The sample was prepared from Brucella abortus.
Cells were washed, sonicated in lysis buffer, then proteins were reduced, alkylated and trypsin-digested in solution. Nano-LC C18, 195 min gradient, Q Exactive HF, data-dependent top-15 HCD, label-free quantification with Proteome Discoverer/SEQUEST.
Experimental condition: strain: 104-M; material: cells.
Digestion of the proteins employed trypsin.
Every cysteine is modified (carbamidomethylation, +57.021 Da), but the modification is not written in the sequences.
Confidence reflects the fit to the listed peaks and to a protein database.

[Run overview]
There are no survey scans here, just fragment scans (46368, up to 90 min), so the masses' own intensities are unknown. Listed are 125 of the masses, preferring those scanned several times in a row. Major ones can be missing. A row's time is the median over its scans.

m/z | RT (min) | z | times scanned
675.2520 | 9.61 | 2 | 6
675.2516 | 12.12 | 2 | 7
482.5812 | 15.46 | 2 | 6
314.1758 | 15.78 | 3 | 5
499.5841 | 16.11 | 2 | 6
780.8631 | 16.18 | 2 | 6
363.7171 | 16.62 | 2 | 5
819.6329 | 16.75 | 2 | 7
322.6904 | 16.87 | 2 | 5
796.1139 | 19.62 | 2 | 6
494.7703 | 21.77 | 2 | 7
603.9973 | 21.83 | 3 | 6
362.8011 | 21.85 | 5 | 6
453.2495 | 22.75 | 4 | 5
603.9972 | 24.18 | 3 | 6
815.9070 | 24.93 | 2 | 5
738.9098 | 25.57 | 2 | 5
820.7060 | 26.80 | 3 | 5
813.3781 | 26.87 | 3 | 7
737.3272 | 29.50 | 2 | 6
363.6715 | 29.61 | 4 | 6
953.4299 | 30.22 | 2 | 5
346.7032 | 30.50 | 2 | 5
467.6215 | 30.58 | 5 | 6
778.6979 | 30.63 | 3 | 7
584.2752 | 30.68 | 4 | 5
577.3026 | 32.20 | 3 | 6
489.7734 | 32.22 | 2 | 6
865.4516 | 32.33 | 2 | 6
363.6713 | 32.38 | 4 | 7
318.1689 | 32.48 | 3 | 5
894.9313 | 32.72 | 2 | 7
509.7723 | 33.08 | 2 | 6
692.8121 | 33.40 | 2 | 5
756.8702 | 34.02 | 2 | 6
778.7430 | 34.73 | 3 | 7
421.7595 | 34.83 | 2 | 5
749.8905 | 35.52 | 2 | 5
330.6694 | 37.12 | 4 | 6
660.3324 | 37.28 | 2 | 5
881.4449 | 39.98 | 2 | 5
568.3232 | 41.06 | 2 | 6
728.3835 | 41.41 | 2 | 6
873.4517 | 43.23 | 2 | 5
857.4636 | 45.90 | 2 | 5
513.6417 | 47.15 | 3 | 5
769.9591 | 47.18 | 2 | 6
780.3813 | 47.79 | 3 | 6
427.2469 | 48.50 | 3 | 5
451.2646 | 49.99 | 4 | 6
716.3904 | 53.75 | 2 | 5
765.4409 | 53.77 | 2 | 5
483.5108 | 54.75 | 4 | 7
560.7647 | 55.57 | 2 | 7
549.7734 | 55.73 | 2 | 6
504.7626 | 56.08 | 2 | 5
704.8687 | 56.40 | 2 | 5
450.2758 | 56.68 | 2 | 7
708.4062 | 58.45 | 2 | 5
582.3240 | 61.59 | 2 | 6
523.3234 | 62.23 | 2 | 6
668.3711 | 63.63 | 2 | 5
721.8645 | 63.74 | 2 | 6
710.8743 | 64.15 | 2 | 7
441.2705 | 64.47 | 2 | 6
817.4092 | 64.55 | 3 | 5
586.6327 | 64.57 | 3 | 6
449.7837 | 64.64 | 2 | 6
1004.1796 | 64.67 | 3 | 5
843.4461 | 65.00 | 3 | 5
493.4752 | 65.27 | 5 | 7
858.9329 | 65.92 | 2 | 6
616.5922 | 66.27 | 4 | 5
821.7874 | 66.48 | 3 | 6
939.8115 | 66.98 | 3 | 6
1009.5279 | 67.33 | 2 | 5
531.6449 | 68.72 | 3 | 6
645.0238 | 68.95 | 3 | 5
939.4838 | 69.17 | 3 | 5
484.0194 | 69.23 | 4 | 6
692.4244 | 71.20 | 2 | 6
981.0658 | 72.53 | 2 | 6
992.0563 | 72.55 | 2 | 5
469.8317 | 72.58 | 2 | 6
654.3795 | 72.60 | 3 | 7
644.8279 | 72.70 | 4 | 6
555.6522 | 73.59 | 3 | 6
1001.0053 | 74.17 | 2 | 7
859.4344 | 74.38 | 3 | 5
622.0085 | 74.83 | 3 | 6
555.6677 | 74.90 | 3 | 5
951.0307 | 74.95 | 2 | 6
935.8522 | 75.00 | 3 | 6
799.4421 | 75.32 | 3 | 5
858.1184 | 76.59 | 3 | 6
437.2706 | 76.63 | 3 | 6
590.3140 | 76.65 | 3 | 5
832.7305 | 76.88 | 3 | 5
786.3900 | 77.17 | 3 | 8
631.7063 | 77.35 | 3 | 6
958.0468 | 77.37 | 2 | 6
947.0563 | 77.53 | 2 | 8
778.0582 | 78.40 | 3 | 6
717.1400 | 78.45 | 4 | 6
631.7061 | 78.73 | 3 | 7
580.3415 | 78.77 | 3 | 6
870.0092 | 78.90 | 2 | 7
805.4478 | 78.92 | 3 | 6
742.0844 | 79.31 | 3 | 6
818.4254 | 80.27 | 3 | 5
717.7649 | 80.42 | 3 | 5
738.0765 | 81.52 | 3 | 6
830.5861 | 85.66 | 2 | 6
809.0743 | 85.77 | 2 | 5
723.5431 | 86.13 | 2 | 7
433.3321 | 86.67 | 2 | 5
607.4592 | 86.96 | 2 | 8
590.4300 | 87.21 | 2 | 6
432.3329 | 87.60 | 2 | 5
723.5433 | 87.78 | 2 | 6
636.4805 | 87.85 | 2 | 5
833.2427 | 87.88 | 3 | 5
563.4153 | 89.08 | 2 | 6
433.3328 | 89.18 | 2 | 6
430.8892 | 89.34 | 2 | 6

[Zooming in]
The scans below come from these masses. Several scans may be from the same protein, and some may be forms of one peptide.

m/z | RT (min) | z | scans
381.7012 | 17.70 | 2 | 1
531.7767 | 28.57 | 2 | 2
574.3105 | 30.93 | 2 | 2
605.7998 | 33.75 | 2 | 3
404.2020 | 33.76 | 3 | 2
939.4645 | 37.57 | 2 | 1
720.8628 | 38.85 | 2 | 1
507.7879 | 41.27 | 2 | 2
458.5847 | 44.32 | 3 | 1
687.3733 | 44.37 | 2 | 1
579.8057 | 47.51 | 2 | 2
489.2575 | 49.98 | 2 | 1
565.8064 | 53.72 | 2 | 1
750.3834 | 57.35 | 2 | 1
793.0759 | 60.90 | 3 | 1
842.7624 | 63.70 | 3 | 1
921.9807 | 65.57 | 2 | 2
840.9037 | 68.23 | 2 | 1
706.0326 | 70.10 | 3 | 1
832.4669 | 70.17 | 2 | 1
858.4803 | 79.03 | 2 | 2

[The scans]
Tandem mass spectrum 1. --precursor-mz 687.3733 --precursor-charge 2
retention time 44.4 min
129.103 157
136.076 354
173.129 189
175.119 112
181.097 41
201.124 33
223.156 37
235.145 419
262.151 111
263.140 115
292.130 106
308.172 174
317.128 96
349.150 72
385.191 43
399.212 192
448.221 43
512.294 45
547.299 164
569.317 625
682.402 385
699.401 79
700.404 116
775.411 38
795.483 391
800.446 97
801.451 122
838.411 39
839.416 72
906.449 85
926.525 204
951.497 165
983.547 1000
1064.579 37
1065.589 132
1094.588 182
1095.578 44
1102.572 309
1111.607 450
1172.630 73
Ion assignments: y9 (983.547), y5 (569.317), y10 (1111.607), a2 (235.145), y7 (795.483), y6 (682.402), immonium Y (136.076), y8 (926.525), y3 (399.212), b10-H2O (1094.588), int. GIH (308.172), y10-H2O++ (547.299), b2 (263.140), y1 (175.119), y2 (262.151), int. YQ (292.130), int. QGM (317.128), int. YQG (349.150), y4 (512.294), b10-NH3 (1095.578), b4 (448.221)
Ranking:
1. VYQGMLIGIHSR | secure, 99%
From: Large ribosomal subunit assembly factor BipA (bipA, Q578Z6)

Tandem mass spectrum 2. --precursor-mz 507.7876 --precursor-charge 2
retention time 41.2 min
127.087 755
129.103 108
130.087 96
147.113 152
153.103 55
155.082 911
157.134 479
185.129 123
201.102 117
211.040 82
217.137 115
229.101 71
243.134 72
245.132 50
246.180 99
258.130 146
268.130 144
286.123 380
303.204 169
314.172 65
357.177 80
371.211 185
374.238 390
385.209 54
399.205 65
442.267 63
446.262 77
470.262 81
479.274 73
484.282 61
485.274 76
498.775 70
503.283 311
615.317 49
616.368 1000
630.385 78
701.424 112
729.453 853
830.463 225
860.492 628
Ion assignments: y6 (616.368), b2 (155.082), y7 (729.453), a2 (127.087), y8 (860.492), y4 (374.238), b3 (286.123), y5 (503.283), a4 (371.211), y3 (303.204), y1 (147.113), a3 (258.130), int. MI-CO (217.137), y1-H2O (129.103), y2 (246.180), y1-NH3 (130.087), int. EAGV (357.177), y5-H2O (485.274), y9++ (479.274), int. IE (243.134), int. PM (229.101), int. IEA (314.172), b4 (399.205), int. MI (245.132)
Ranking:
1. GPMIIEAGVK | secure, 99%
From: Large ribosomal subunit assembly factor BipA (bipA, Q578Z6)

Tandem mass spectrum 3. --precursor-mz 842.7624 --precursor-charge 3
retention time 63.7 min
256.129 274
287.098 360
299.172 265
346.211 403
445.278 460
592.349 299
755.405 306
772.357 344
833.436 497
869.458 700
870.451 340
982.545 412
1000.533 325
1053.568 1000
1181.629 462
Ion assignments: y9 (1053.568), y7 (869.458), y10 (1181.629), y4 (445.278), y8 (982.545), y3 (346.211), int. N[+0.9840]GN (287.098), b8-H2O (772.357), y6 (755.405), y5 (592.349), b3-H2O (256.129), int. QAV (299.172)
Ranking:
1. ATTMVSQAVAN[+0.9840]GNVQALNYFVAQK | favoured, 75%
2. ATTMVSQAVANGN[+0.9840]VQALNYFVAQK | outside chance, 10%
3. something else | outside chance, 15%
From: SPFH domain/Band 7 family protein (BruAb2_0075, Q57A08)

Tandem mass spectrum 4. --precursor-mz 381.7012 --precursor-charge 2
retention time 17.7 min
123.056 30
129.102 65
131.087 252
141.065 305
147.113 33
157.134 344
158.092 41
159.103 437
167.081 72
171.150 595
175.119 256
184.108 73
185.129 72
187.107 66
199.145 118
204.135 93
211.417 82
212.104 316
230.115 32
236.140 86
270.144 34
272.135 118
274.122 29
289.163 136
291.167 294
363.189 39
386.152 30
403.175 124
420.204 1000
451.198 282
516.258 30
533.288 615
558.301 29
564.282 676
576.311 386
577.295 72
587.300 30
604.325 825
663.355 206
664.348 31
Ion assignments: y3 (420.204), y5 (604.325), y4 (533.288), int. AI-CO (157.134), b3-H2O (212.104), b2-H2O (141.065), y1 (175.119), y2 (289.163), y3-NH3 (403.175), y2-NH3 (272.135), int. AI (185.129), y1-NH3 (158.092), b3 (230.115), y5-NH3 (587.300), y4-NH3 (516.258)
Ranking:
1. GTAIMNR | secure, 99%
From: Large ribosomal subunit assembly factor BipA (bipA, Q578Z6)
Likely also present: VVLCSGK/2 at m/z 381.71, with y1 (147.113), b2 (199.145), y2 (204.135), y3 (291.167), y4 (451.198), y5 (564.282), y6 (663.355)

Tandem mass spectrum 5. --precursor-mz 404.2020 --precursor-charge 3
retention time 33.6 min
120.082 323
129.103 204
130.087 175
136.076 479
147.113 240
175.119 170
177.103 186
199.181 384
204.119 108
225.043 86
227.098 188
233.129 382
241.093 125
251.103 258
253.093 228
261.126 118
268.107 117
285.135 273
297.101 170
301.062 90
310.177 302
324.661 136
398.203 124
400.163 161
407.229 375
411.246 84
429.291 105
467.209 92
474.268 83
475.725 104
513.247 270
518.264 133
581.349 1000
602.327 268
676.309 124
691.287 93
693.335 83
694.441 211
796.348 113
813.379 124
Ion assignments: immonium Y (136.076), y3 (407.229), immonium F (120.082), y2 (310.177), b4 (513.247), y1 (147.113), y1-H2O (129.103), y1-NH3 (130.087), int. FHD (400.163), y4-NH3 (518.264), parent-H2O+++ (398.203), y6 (813.379), b5 (676.309), y6-NH3 (796.348), y3++ (204.119), y7++ (475.725), y7-NH3++ (467.209)
Ranking:
1. LFHDYQPYK | secure, 99%
From: Large ribosomal subunit assembly factor BipA (bipA, Q578Z6)

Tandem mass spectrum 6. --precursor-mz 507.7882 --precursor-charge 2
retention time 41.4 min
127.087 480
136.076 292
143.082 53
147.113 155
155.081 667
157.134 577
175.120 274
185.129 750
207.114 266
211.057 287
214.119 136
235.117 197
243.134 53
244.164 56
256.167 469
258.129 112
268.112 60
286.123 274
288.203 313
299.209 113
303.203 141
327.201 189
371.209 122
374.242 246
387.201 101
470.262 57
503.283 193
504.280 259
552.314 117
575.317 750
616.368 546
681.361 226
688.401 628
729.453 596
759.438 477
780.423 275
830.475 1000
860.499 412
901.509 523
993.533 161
Same precursor as scan 2 and at about the same time. The peaks in common include scan 2's b3, y1, y3, y4, y5, y6, y7 and y8.
Ion assignments: b2 (155.081), y7 (729.453), y6 (616.368), a2 (127.087), y8 (860.499), b3 (286.123), y4 (374.242), y5 (503.283), y1 (147.113), y3 (303.203), a3 (258.129), b3-H2O (268.112)
Ranking:
1. GPMIIEAGVK | secure, 99%
From: Large ribosomal subunit assembly factor BipA (bipA, Q578Z6)
Likely also present: IAAALASEIR/2 at m/z 507.80, with y1 (175.120), b2 (185.129), b3 (256.167), y2 (288.203), b4 (327.201), y4 (504.280), y5 (575.317), y6 (688.401), y7 (759.438), y8 (830.475), y9 (901.509)

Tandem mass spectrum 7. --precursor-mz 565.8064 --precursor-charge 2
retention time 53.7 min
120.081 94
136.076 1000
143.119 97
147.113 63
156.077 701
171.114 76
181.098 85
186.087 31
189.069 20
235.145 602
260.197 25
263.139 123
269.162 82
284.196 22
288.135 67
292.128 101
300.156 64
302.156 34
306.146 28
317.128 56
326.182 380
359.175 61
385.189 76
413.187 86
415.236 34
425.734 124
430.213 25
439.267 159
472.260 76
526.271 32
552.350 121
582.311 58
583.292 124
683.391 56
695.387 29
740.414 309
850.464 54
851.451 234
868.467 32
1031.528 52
Compared with scan 1, this peptide measures about 243.13 Da lighter. The peaks in common include scan 1's b2. Shifted by that mass: scan 1's y3 to 156.077 (y1 here), y4 to 269.162 (y2 here), y5 to 326.182 (y3 here), y6 to 439.267 (y4 here), y7 to 552.350 (y5 here).
Ion assignments: immonium Y (136.076), y1 (156.077), a2 (235.145), y3 (326.182), y7 (740.414), y8-NH3 (851.451), y4 (439.267), b2 (263.139), y5 (552.350), int. YQ (292.128), int. IG-CO (143.119), y2 (269.162), int. IG (171.114), int. QGM (317.128), y6 (683.391), y9 (1031.528), int. GML (302.156), int. GMLI (415.236), y8 (868.467), int. QG (186.087), b4-H2O (430.213), int. LIG (284.196), int. GM (189.069)
Ranking:
1. VYQGMLIGIH | secure, 99%
From: Large ribosomal subunit assembly factor BipA (bipA, Q578Z6)

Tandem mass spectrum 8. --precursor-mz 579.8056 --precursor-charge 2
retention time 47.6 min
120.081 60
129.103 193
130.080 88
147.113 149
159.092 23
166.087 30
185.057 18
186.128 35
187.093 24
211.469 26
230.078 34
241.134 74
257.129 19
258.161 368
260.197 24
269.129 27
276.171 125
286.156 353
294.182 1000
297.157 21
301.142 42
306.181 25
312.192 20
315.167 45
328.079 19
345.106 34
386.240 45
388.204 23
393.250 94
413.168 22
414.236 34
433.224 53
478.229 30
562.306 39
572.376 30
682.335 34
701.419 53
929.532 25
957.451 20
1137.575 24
Ion assignments: y1-H2O (129.103), y1 (147.113), y6 (701.419), b2 (230.078), b3 (345.106), y5 (572.376), y8 (929.532), y2 (260.197), b3-NH3 (328.079)
Ranking:
1. DNDLEVNVLK | probable, 90%
From: Large ribosomal subunit assembly factor BipA (bipA, Q578Z6)

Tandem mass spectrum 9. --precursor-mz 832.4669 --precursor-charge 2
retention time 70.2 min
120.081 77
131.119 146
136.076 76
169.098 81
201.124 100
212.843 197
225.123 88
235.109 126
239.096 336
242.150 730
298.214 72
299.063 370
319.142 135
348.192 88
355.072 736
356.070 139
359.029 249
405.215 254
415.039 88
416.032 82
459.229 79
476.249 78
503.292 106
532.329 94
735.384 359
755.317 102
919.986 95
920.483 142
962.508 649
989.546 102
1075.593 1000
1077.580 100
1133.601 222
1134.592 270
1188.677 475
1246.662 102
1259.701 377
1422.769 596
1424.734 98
Ion assignments: y9 (1075.593), b2 (242.150), y8 (962.508), y12 (1422.769), y10 (1188.677), y11 (1259.701), y6 (735.384), b3 (405.215), int. YA (235.109), y4 (503.292), int. YAI (348.192), b2-NH3 (225.123), b4-NH3 (459.229), b4 (476.249), immonium Y (136.076), int. AIL (298.214)
Ranking:
1. LQYAILNLTMTNIR | secure, 99%
From: SPFH domain/Band 7 family protein (BruAb2_0075, Q57A08)

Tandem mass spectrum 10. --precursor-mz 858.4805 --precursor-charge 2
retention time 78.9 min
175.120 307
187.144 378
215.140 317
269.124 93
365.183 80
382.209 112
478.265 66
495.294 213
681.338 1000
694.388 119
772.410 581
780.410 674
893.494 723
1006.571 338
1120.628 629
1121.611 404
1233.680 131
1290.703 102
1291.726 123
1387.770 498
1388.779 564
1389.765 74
Ion assignments: y5 (681.338), y7 (893.494), y6 (780.410), y9 (1120.628), y12 M+1 (1388.779), y12 (1387.770), a2 (187.144), y8 (1006.571), b2 (215.140), y1 (175.120), int. PGLNL (495.294), y10 (1233.680), y12++ (694.388), int. LNPG (382.209), y11 (1290.703), int. NPG (269.124)
Ranking:
1. TLNPGLNLIVPFFDR | secure, 99%
From: SPFH domain/Band 7 family protein (BruAb2_0075, Q57A08)

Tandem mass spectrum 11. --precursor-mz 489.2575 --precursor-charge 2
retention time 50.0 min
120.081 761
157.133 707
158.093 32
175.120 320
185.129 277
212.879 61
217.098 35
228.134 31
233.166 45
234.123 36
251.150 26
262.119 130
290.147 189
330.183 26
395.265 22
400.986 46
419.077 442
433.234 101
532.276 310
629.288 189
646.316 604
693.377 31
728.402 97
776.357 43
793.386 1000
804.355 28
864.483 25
Ion assignments: y6 (793.386), immonium F (120.081), a2 (157.133), y5 (646.316), y1 (175.120), y4 (532.276), b2 (185.129), y5-NH3 (629.288), y2 (290.147), int. FN (262.119), y6-NH3 (776.357), int. FN-CO (234.123), y1-NH3 (158.093), int. NL (228.134)
Ranking:
1. ALFNLEDR | secure, 99%
From: Large ribosomal subunit assembly factor BipA (bipA, Q578Z6)

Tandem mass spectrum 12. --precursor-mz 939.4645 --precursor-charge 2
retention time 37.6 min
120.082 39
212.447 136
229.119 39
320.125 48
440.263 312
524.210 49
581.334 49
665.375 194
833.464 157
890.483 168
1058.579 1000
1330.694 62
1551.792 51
Ion assignments: y11 (1058.579), y4 (440.263), y6 (665.375), y9 (890.483), y8 (833.464), y14 (1330.694), int. FGD (320.125), b2 (229.119), immonium F (120.082)
Ranking:
1. EVFGDGSQPAGPAPQPPAR | probable, 90%
From: SPFH domain/Band 7 family protein (BruAb2_0075, Q57A08)

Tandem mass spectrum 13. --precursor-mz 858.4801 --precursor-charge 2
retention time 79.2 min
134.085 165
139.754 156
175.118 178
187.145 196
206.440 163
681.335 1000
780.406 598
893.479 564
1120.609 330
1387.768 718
The same precursor as scan 10 and at about the same time. Shared peaks include scan 10's y1, y5, y6, y7, y9 and y12.
Ion assignments: y5 (681.335), y12 (1387.768), y6 (780.406), y7 (893.479), y9 (1120.609), a2 (187.145), y1 (175.118)
Ranking:
1. TLNPGLNLIVPFFDR | probable, 90%
From: SPFH domain/Band 7 family protein (BruAb2_0075, Q57A08)

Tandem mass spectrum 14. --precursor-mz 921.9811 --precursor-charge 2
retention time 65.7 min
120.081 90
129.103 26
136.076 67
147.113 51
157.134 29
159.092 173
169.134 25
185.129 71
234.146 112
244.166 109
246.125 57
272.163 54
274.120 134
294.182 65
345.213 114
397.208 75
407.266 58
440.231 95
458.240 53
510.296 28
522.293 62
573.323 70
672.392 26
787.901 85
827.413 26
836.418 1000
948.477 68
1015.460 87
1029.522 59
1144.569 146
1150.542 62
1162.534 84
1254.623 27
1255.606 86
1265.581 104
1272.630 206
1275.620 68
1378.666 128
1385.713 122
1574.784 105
Ion assignments: y11 (1272.630), immonium W (159.092), y10 (1144.569), y12 (1385.713), y3 (345.213), y2 (244.166), b4-H2O (440.231), y11-NH3 (1255.606), b2 (185.129), y5 (573.323), b3 (272.163), b4 (458.240), y1 (147.113), a2 (157.134), y11-H2O (1254.623), y6 (672.392), y1-H2O (129.103)
Ranking:
1. ALSWIQDDELVEVTPK | secure, 99%
From: Large ribosomal subunit assembly factor BipA (bipA, Q578Z6)

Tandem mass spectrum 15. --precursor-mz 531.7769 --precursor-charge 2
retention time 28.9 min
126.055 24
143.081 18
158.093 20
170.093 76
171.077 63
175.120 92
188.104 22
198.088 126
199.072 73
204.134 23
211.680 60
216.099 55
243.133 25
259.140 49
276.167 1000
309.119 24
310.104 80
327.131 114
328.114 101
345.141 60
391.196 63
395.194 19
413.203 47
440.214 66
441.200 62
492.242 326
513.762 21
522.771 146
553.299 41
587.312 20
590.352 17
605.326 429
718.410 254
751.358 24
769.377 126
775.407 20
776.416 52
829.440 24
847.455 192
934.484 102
Ion assignments: y2 (276.167), y5 (605.326), y4 (492.242), y6 (718.410), y7 (847.455), parent-H2O++ (522.771), b2-H2O (198.088), b7-H2O (769.377), b3-H2O (327.131), y8 (934.484), b3-NH3 (328.114), y1 (175.120), b2-NH3 (199.072), b4-H2O (440.214), y3 (391.196), b4-NH3 (441.200), b3 (345.141), b2 (216.099), y2-NH3 (259.140), b5-H2O (553.299), int. EL (243.133), y7-H2O (829.440), a2 (188.104), y1-NH3 (158.093), y5-H2O (587.312)
Ranking:
1. QSELLTDTR | secure, 99%
From: Large ribosomal subunit assembly factor BipA (bipA, Q578Z6)

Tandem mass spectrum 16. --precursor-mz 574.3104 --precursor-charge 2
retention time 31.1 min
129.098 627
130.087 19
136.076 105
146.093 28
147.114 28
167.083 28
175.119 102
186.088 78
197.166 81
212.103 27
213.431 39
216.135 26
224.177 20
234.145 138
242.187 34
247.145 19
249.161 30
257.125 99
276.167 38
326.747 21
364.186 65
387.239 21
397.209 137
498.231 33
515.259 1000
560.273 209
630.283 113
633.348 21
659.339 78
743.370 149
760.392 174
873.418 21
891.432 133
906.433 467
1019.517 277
Ion assignments: y4 (515.259), y7 (906.433), y8 (1019.517), y6 (743.370), y5 (630.283), immonium Y (136.076), y1 (175.119), b2 (242.187), y4-NH3 (498.231), int. PN (212.103), b3-H2O (387.239), b2-H2O (224.177)
Ranking:
1. KLYLDPNER | secure, 99%
From: Large ribosomal subunit assembly factor BipA (bipA, Q578Z6)
Likely also present: AGQMTVYYSK/2 at m/z 574.28, with y1 (147.114), y2 (234.145), b3 (257.125), y3 (397.209), y4 (560.273), y5 (659.339), y6 (760.392), y7 (891.432)

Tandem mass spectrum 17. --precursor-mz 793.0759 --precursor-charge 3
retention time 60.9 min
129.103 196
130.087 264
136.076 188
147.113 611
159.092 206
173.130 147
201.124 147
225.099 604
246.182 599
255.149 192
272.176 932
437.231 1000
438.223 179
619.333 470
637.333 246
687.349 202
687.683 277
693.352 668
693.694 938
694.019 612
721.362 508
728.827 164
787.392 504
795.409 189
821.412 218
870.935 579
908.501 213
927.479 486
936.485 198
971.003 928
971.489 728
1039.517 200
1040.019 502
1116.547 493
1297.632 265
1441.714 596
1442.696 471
Ion assignments: nothing assigned
Ranking: no confident match

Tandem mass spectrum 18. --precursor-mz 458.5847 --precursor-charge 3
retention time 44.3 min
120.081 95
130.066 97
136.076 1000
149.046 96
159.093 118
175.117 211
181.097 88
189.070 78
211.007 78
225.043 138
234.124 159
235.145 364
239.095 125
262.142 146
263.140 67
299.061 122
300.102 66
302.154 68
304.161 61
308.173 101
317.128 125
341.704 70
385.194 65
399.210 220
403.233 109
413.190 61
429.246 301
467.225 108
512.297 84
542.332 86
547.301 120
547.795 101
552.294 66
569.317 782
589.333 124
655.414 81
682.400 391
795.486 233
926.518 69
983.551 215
The same neutral mass as scan 1, at another charge and at about the same time. The peaks in common include that scan's y1, y3, y4, y5, y6, y7, y8 and y9.
Ion assignments: immonium Y (136.076), y5 (569.317), y6 (682.400), a2 (235.145), y7 (795.486), y3 (399.210), y9 (983.551), y1 (175.117), int. QGM (317.128), y10-H2O++ (547.301), b10-H2O++ (547.795), int. GIH (308.173), y4 (512.297), int. GM (189.070), y6++ (341.704), y8 (926.518), int. GML (302.154), b2 (263.140), y5-NH3 (552.294)
Ranking:
1. VYQGMLIGIHSR | secure, 99%
From: Large ribosomal subunit assembly factor BipA (bipA, Q578Z6)

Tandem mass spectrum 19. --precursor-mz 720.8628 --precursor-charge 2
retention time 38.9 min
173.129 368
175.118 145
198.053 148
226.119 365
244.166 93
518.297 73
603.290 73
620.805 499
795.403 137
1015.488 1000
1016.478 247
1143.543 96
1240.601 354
Ion assignments: y8 (1015.488), y10++ (620.805), a2 (173.129), int. PQ (226.119), y10 (1240.601), y1 (175.118), y6 (795.403), y9 (1143.543), y4 (518.297)
Ranking:
1. TVPQGYNYTIER | secure, 99%
From: SPFH domain/Band 7 family protein (BruAb2_0075, Q57A08)

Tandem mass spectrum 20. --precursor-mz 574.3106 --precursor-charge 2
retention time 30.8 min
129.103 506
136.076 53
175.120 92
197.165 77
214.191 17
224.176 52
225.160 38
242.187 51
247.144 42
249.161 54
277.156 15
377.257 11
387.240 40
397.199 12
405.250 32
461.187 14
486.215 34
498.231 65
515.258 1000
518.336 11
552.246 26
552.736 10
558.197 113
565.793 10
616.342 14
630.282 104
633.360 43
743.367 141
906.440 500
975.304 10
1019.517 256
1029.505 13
The same precursor as scan 16 and at about the same time. Shared peaks include scan 16's b2, y1, y4, y5, y6, y7 and y8.
Ion assignments: y4 (515.258), y7 (906.440), y8 (1019.517), y6 (743.367), y5 (630.282), y1 (175.120), y4-NH3 (498.231), int. LY-CO (249.161), immonium Y (136.076), b2-H2O (224.176), b2 (242.187), b5 (633.360), b3-H2O (387.240), b2-NH3 (225.160), b3 (405.250), a2 (214.191), int. LY (277.156), b5-NH3 (616.342), a3 (377.257), b4 (518.336), parent-NH3++ (565.793)
Ranking:
1. KLYLDPNER | secure, 99%
From: Large ribosomal subunit assembly factor BipA (bipA, Q578Z6)

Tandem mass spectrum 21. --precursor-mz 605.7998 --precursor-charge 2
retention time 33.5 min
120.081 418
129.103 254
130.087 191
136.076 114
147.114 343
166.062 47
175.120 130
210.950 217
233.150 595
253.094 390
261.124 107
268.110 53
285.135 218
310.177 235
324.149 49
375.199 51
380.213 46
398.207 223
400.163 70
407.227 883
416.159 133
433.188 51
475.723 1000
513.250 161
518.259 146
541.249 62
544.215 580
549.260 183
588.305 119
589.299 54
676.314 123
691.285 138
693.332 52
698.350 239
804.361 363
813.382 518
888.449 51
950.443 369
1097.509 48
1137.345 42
The same neutral mass as scan 5, at another charge and at about the same time. Recurring here: that scan's b4, b5, y1, y2, y3, y6 and y7++.
Ion assignments: y7++ (475.723), y3 (407.227), int. HDYQ (544.215), y6 (813.382), immonium F (120.081), int. HD (253.094), y7 (950.443), b6 (804.361), y1 (147.114), y1-H2O (129.103), y5 (698.350), y2 (310.177), int. FH (285.135), y1-NH3 (130.087), y8++ (549.260), b4 (513.250), y4-NH3 (518.259), int. HDY (416.159), b5 (676.314), immonium Y (136.076), int. PY (261.124), int. FHD (400.163), y8 (1097.509), b3-H2O (380.213)
Ranking:
1. LFHDYQPYK | secure, 99%
From: Large ribosomal subunit assembly factor BipA (bipA, Q578Z6)

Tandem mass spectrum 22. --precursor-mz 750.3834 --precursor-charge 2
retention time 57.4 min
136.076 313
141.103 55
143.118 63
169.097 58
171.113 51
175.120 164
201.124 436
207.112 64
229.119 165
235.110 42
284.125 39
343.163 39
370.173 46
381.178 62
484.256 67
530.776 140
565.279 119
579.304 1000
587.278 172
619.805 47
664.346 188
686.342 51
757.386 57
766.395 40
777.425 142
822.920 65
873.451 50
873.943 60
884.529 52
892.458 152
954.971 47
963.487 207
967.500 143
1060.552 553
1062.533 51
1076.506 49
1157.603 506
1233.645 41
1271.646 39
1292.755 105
Ion assignments: y11++ (579.304), y10 (1060.552), y11 (1157.603), a2 (201.124), y9 (963.487), y6 (664.346), b2 (229.119), y1 (175.120), y8 (892.458), y7 (777.425), y10++ (530.776), y5 (565.279), int. PPAD (381.178), int. PA (169.097), int. PA-CO (141.103), b3 (343.163), int. PAD (284.125), y12 (1271.646)
Ranking:
1. DINPPADIVTSMAR | secure, 99%
From: SPFH domain/Band 7 family protein (BruAb2_0075, Q57A08)

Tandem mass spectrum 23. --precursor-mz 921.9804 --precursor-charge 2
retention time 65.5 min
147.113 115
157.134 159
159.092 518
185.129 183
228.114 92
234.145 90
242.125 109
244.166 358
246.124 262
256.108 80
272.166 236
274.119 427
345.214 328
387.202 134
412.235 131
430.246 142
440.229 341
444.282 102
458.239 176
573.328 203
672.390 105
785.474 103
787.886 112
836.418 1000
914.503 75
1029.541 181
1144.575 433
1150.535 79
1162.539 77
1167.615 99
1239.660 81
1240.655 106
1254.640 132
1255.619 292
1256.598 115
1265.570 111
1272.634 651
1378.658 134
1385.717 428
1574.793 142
Same precursor as scan 14 and at about the same time. Recurring here: scan 14's y1, y2, y3, y5, y6, y10, y11 and y12.
Ion assignments: y11 (1272.634), immonium W (159.092), y10 (1144.575), y12 (1385.717), int. SW (274.119), y2 (244.166), b4-H2O (440.229), y3 (345.214), y11-NH3 (1255.619), int. SW-CO (246.124), y5 (573.328), b2 (185.129), y9 (1029.541), b4 (458.239), a2 (157.134), a4 (430.246), int. LSW (387.202), y1 (147.113), y6 (672.390), y7 (785.474), y4 (444.282), int. SW-H2O (256.108)
Ranking:
1. ALSWIQDDELVEVTPK | secure, 99%
From: Large ribosomal subunit assembly factor BipA (bipA, Q578Z6)

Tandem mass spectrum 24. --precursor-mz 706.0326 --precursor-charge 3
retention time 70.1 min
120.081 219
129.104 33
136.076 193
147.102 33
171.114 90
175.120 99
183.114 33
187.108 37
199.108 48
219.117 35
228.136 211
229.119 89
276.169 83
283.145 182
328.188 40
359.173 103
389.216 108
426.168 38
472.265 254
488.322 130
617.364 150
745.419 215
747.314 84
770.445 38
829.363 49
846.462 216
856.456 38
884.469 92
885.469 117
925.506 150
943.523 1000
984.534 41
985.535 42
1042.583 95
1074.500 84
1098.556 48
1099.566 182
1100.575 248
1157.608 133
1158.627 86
Ion assignments: y8 (943.523), y8++ (472.265), y7 (846.462), y6 (745.419), b2 (228.136), y8-H2O (925.506), y5 (617.364), y10 (1157.608), y4 (488.322), b3 (359.173), y1 (175.120), y9 (1042.583), int. PT-CO (171.114), int. LD (229.119), b6 (747.314), b9 (1074.500), y2 (276.169), b7-NH3 (829.363), int. PT (199.108), int. VLD (328.188)
Ranking:
1. LNMMEQVLDVPTQEVITR | secure, 99%
From: SPFH domain/Band 7 family protein (BruAb2_0075, Q57A08)

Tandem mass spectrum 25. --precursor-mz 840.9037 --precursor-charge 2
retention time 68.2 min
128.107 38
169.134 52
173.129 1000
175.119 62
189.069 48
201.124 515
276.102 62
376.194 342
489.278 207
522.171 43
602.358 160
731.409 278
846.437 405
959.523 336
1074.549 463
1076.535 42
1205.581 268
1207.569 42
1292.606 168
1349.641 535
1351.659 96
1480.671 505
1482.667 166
Ion assignments: a2 (173.129), y12 (1349.641), b2 (201.124), y13 (1480.671), y9 (1074.549), y7 (846.437), y3 (376.194), y8 (959.523), y6 (731.409), y10 (1205.581), y4 (489.278), y11 (1292.606), y5 (602.358), y1 (175.119), int. MGS (276.102), int. MG (189.069)
Ranking:
1. TVMGSMDLDELLSNR | secure, 99%
From: SPFH domain/Band 7 family protein (BruAb2_0075, Q57A08)

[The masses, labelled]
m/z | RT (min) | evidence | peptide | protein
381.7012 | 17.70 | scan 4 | GTAIMNR | bipA
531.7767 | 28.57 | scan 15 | QSELLTDTR | bipA
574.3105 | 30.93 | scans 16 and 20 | KLYLDPNER | bipA
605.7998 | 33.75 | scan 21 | LFHDYQPYK | bipA
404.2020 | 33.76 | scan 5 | LFHDYQPYK | bipA
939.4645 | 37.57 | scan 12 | EVFGDGSQPAGPAPQPPAR | SPFH domain/Band 7 family protein (Q57A08)
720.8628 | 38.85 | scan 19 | TVPQGYNYTIER | SPFH domain/Band 7 family protein (Q57A08)
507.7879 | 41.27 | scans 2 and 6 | GPMIIEAGVK | bipA
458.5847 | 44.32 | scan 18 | VYQGMLIGIHSR | bipA
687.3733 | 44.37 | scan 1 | VYQGMLIGIHSR | bipA
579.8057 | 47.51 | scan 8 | DNDLEVNVLK | bipA
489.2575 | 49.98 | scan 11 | ALFNLEDR | bipA
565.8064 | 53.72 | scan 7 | VYQGMLIGIH | bipA
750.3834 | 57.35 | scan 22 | DINPPADIVTSMAR | SPFH domain/Band 7 family protein (Q57A08)
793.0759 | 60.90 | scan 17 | unknown | -
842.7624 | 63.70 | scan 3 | ATTMVSQAVAN[+0.9840]GNVQALNYFVAQK (uncertain) | SPFH domain/Band 7 family protein (Q57A08)
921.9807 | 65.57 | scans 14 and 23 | ALSWIQDDELVEVTPK | bipA
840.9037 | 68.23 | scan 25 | TVMGSMDLDELLSNR | SPFH domain/Band 7 family protein (Q57A08)
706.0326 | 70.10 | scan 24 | LNMMEQVLDVPTQEVITR | SPFH domain/Band 7 family protein (Q57A08)
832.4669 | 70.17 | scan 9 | LQYAILNLTMTNIR | SPFH domain/Band 7 family protein (Q57A08)
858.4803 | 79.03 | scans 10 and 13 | TLNPGLNLIVPFFDR | SPFH domain/Band 7 family protein (Q57A08)

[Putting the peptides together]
- Scans 1, 2, 4, 5, 6, 7, 8, 11, 14, 15, 16, 18, 20, 21 and 23: 10 peptides of Large ribosomal subunit assembly factor BipA (bipA, Q578Z6). These scans cover residues 452-476, 499-538, 567-582 and 588-596 of its 608 residues.
- Scans 3, 9, 10, 12, 13, 19, 22, 24 and 25: 8 peptides of SPFH domain/Band 7 family protein (BruAb2_0075, Q57A08). These scans cover residues 25-36, 43-57, 62-79, 107-135, 164-177, 238-261 and 300-318 of its 328 residues.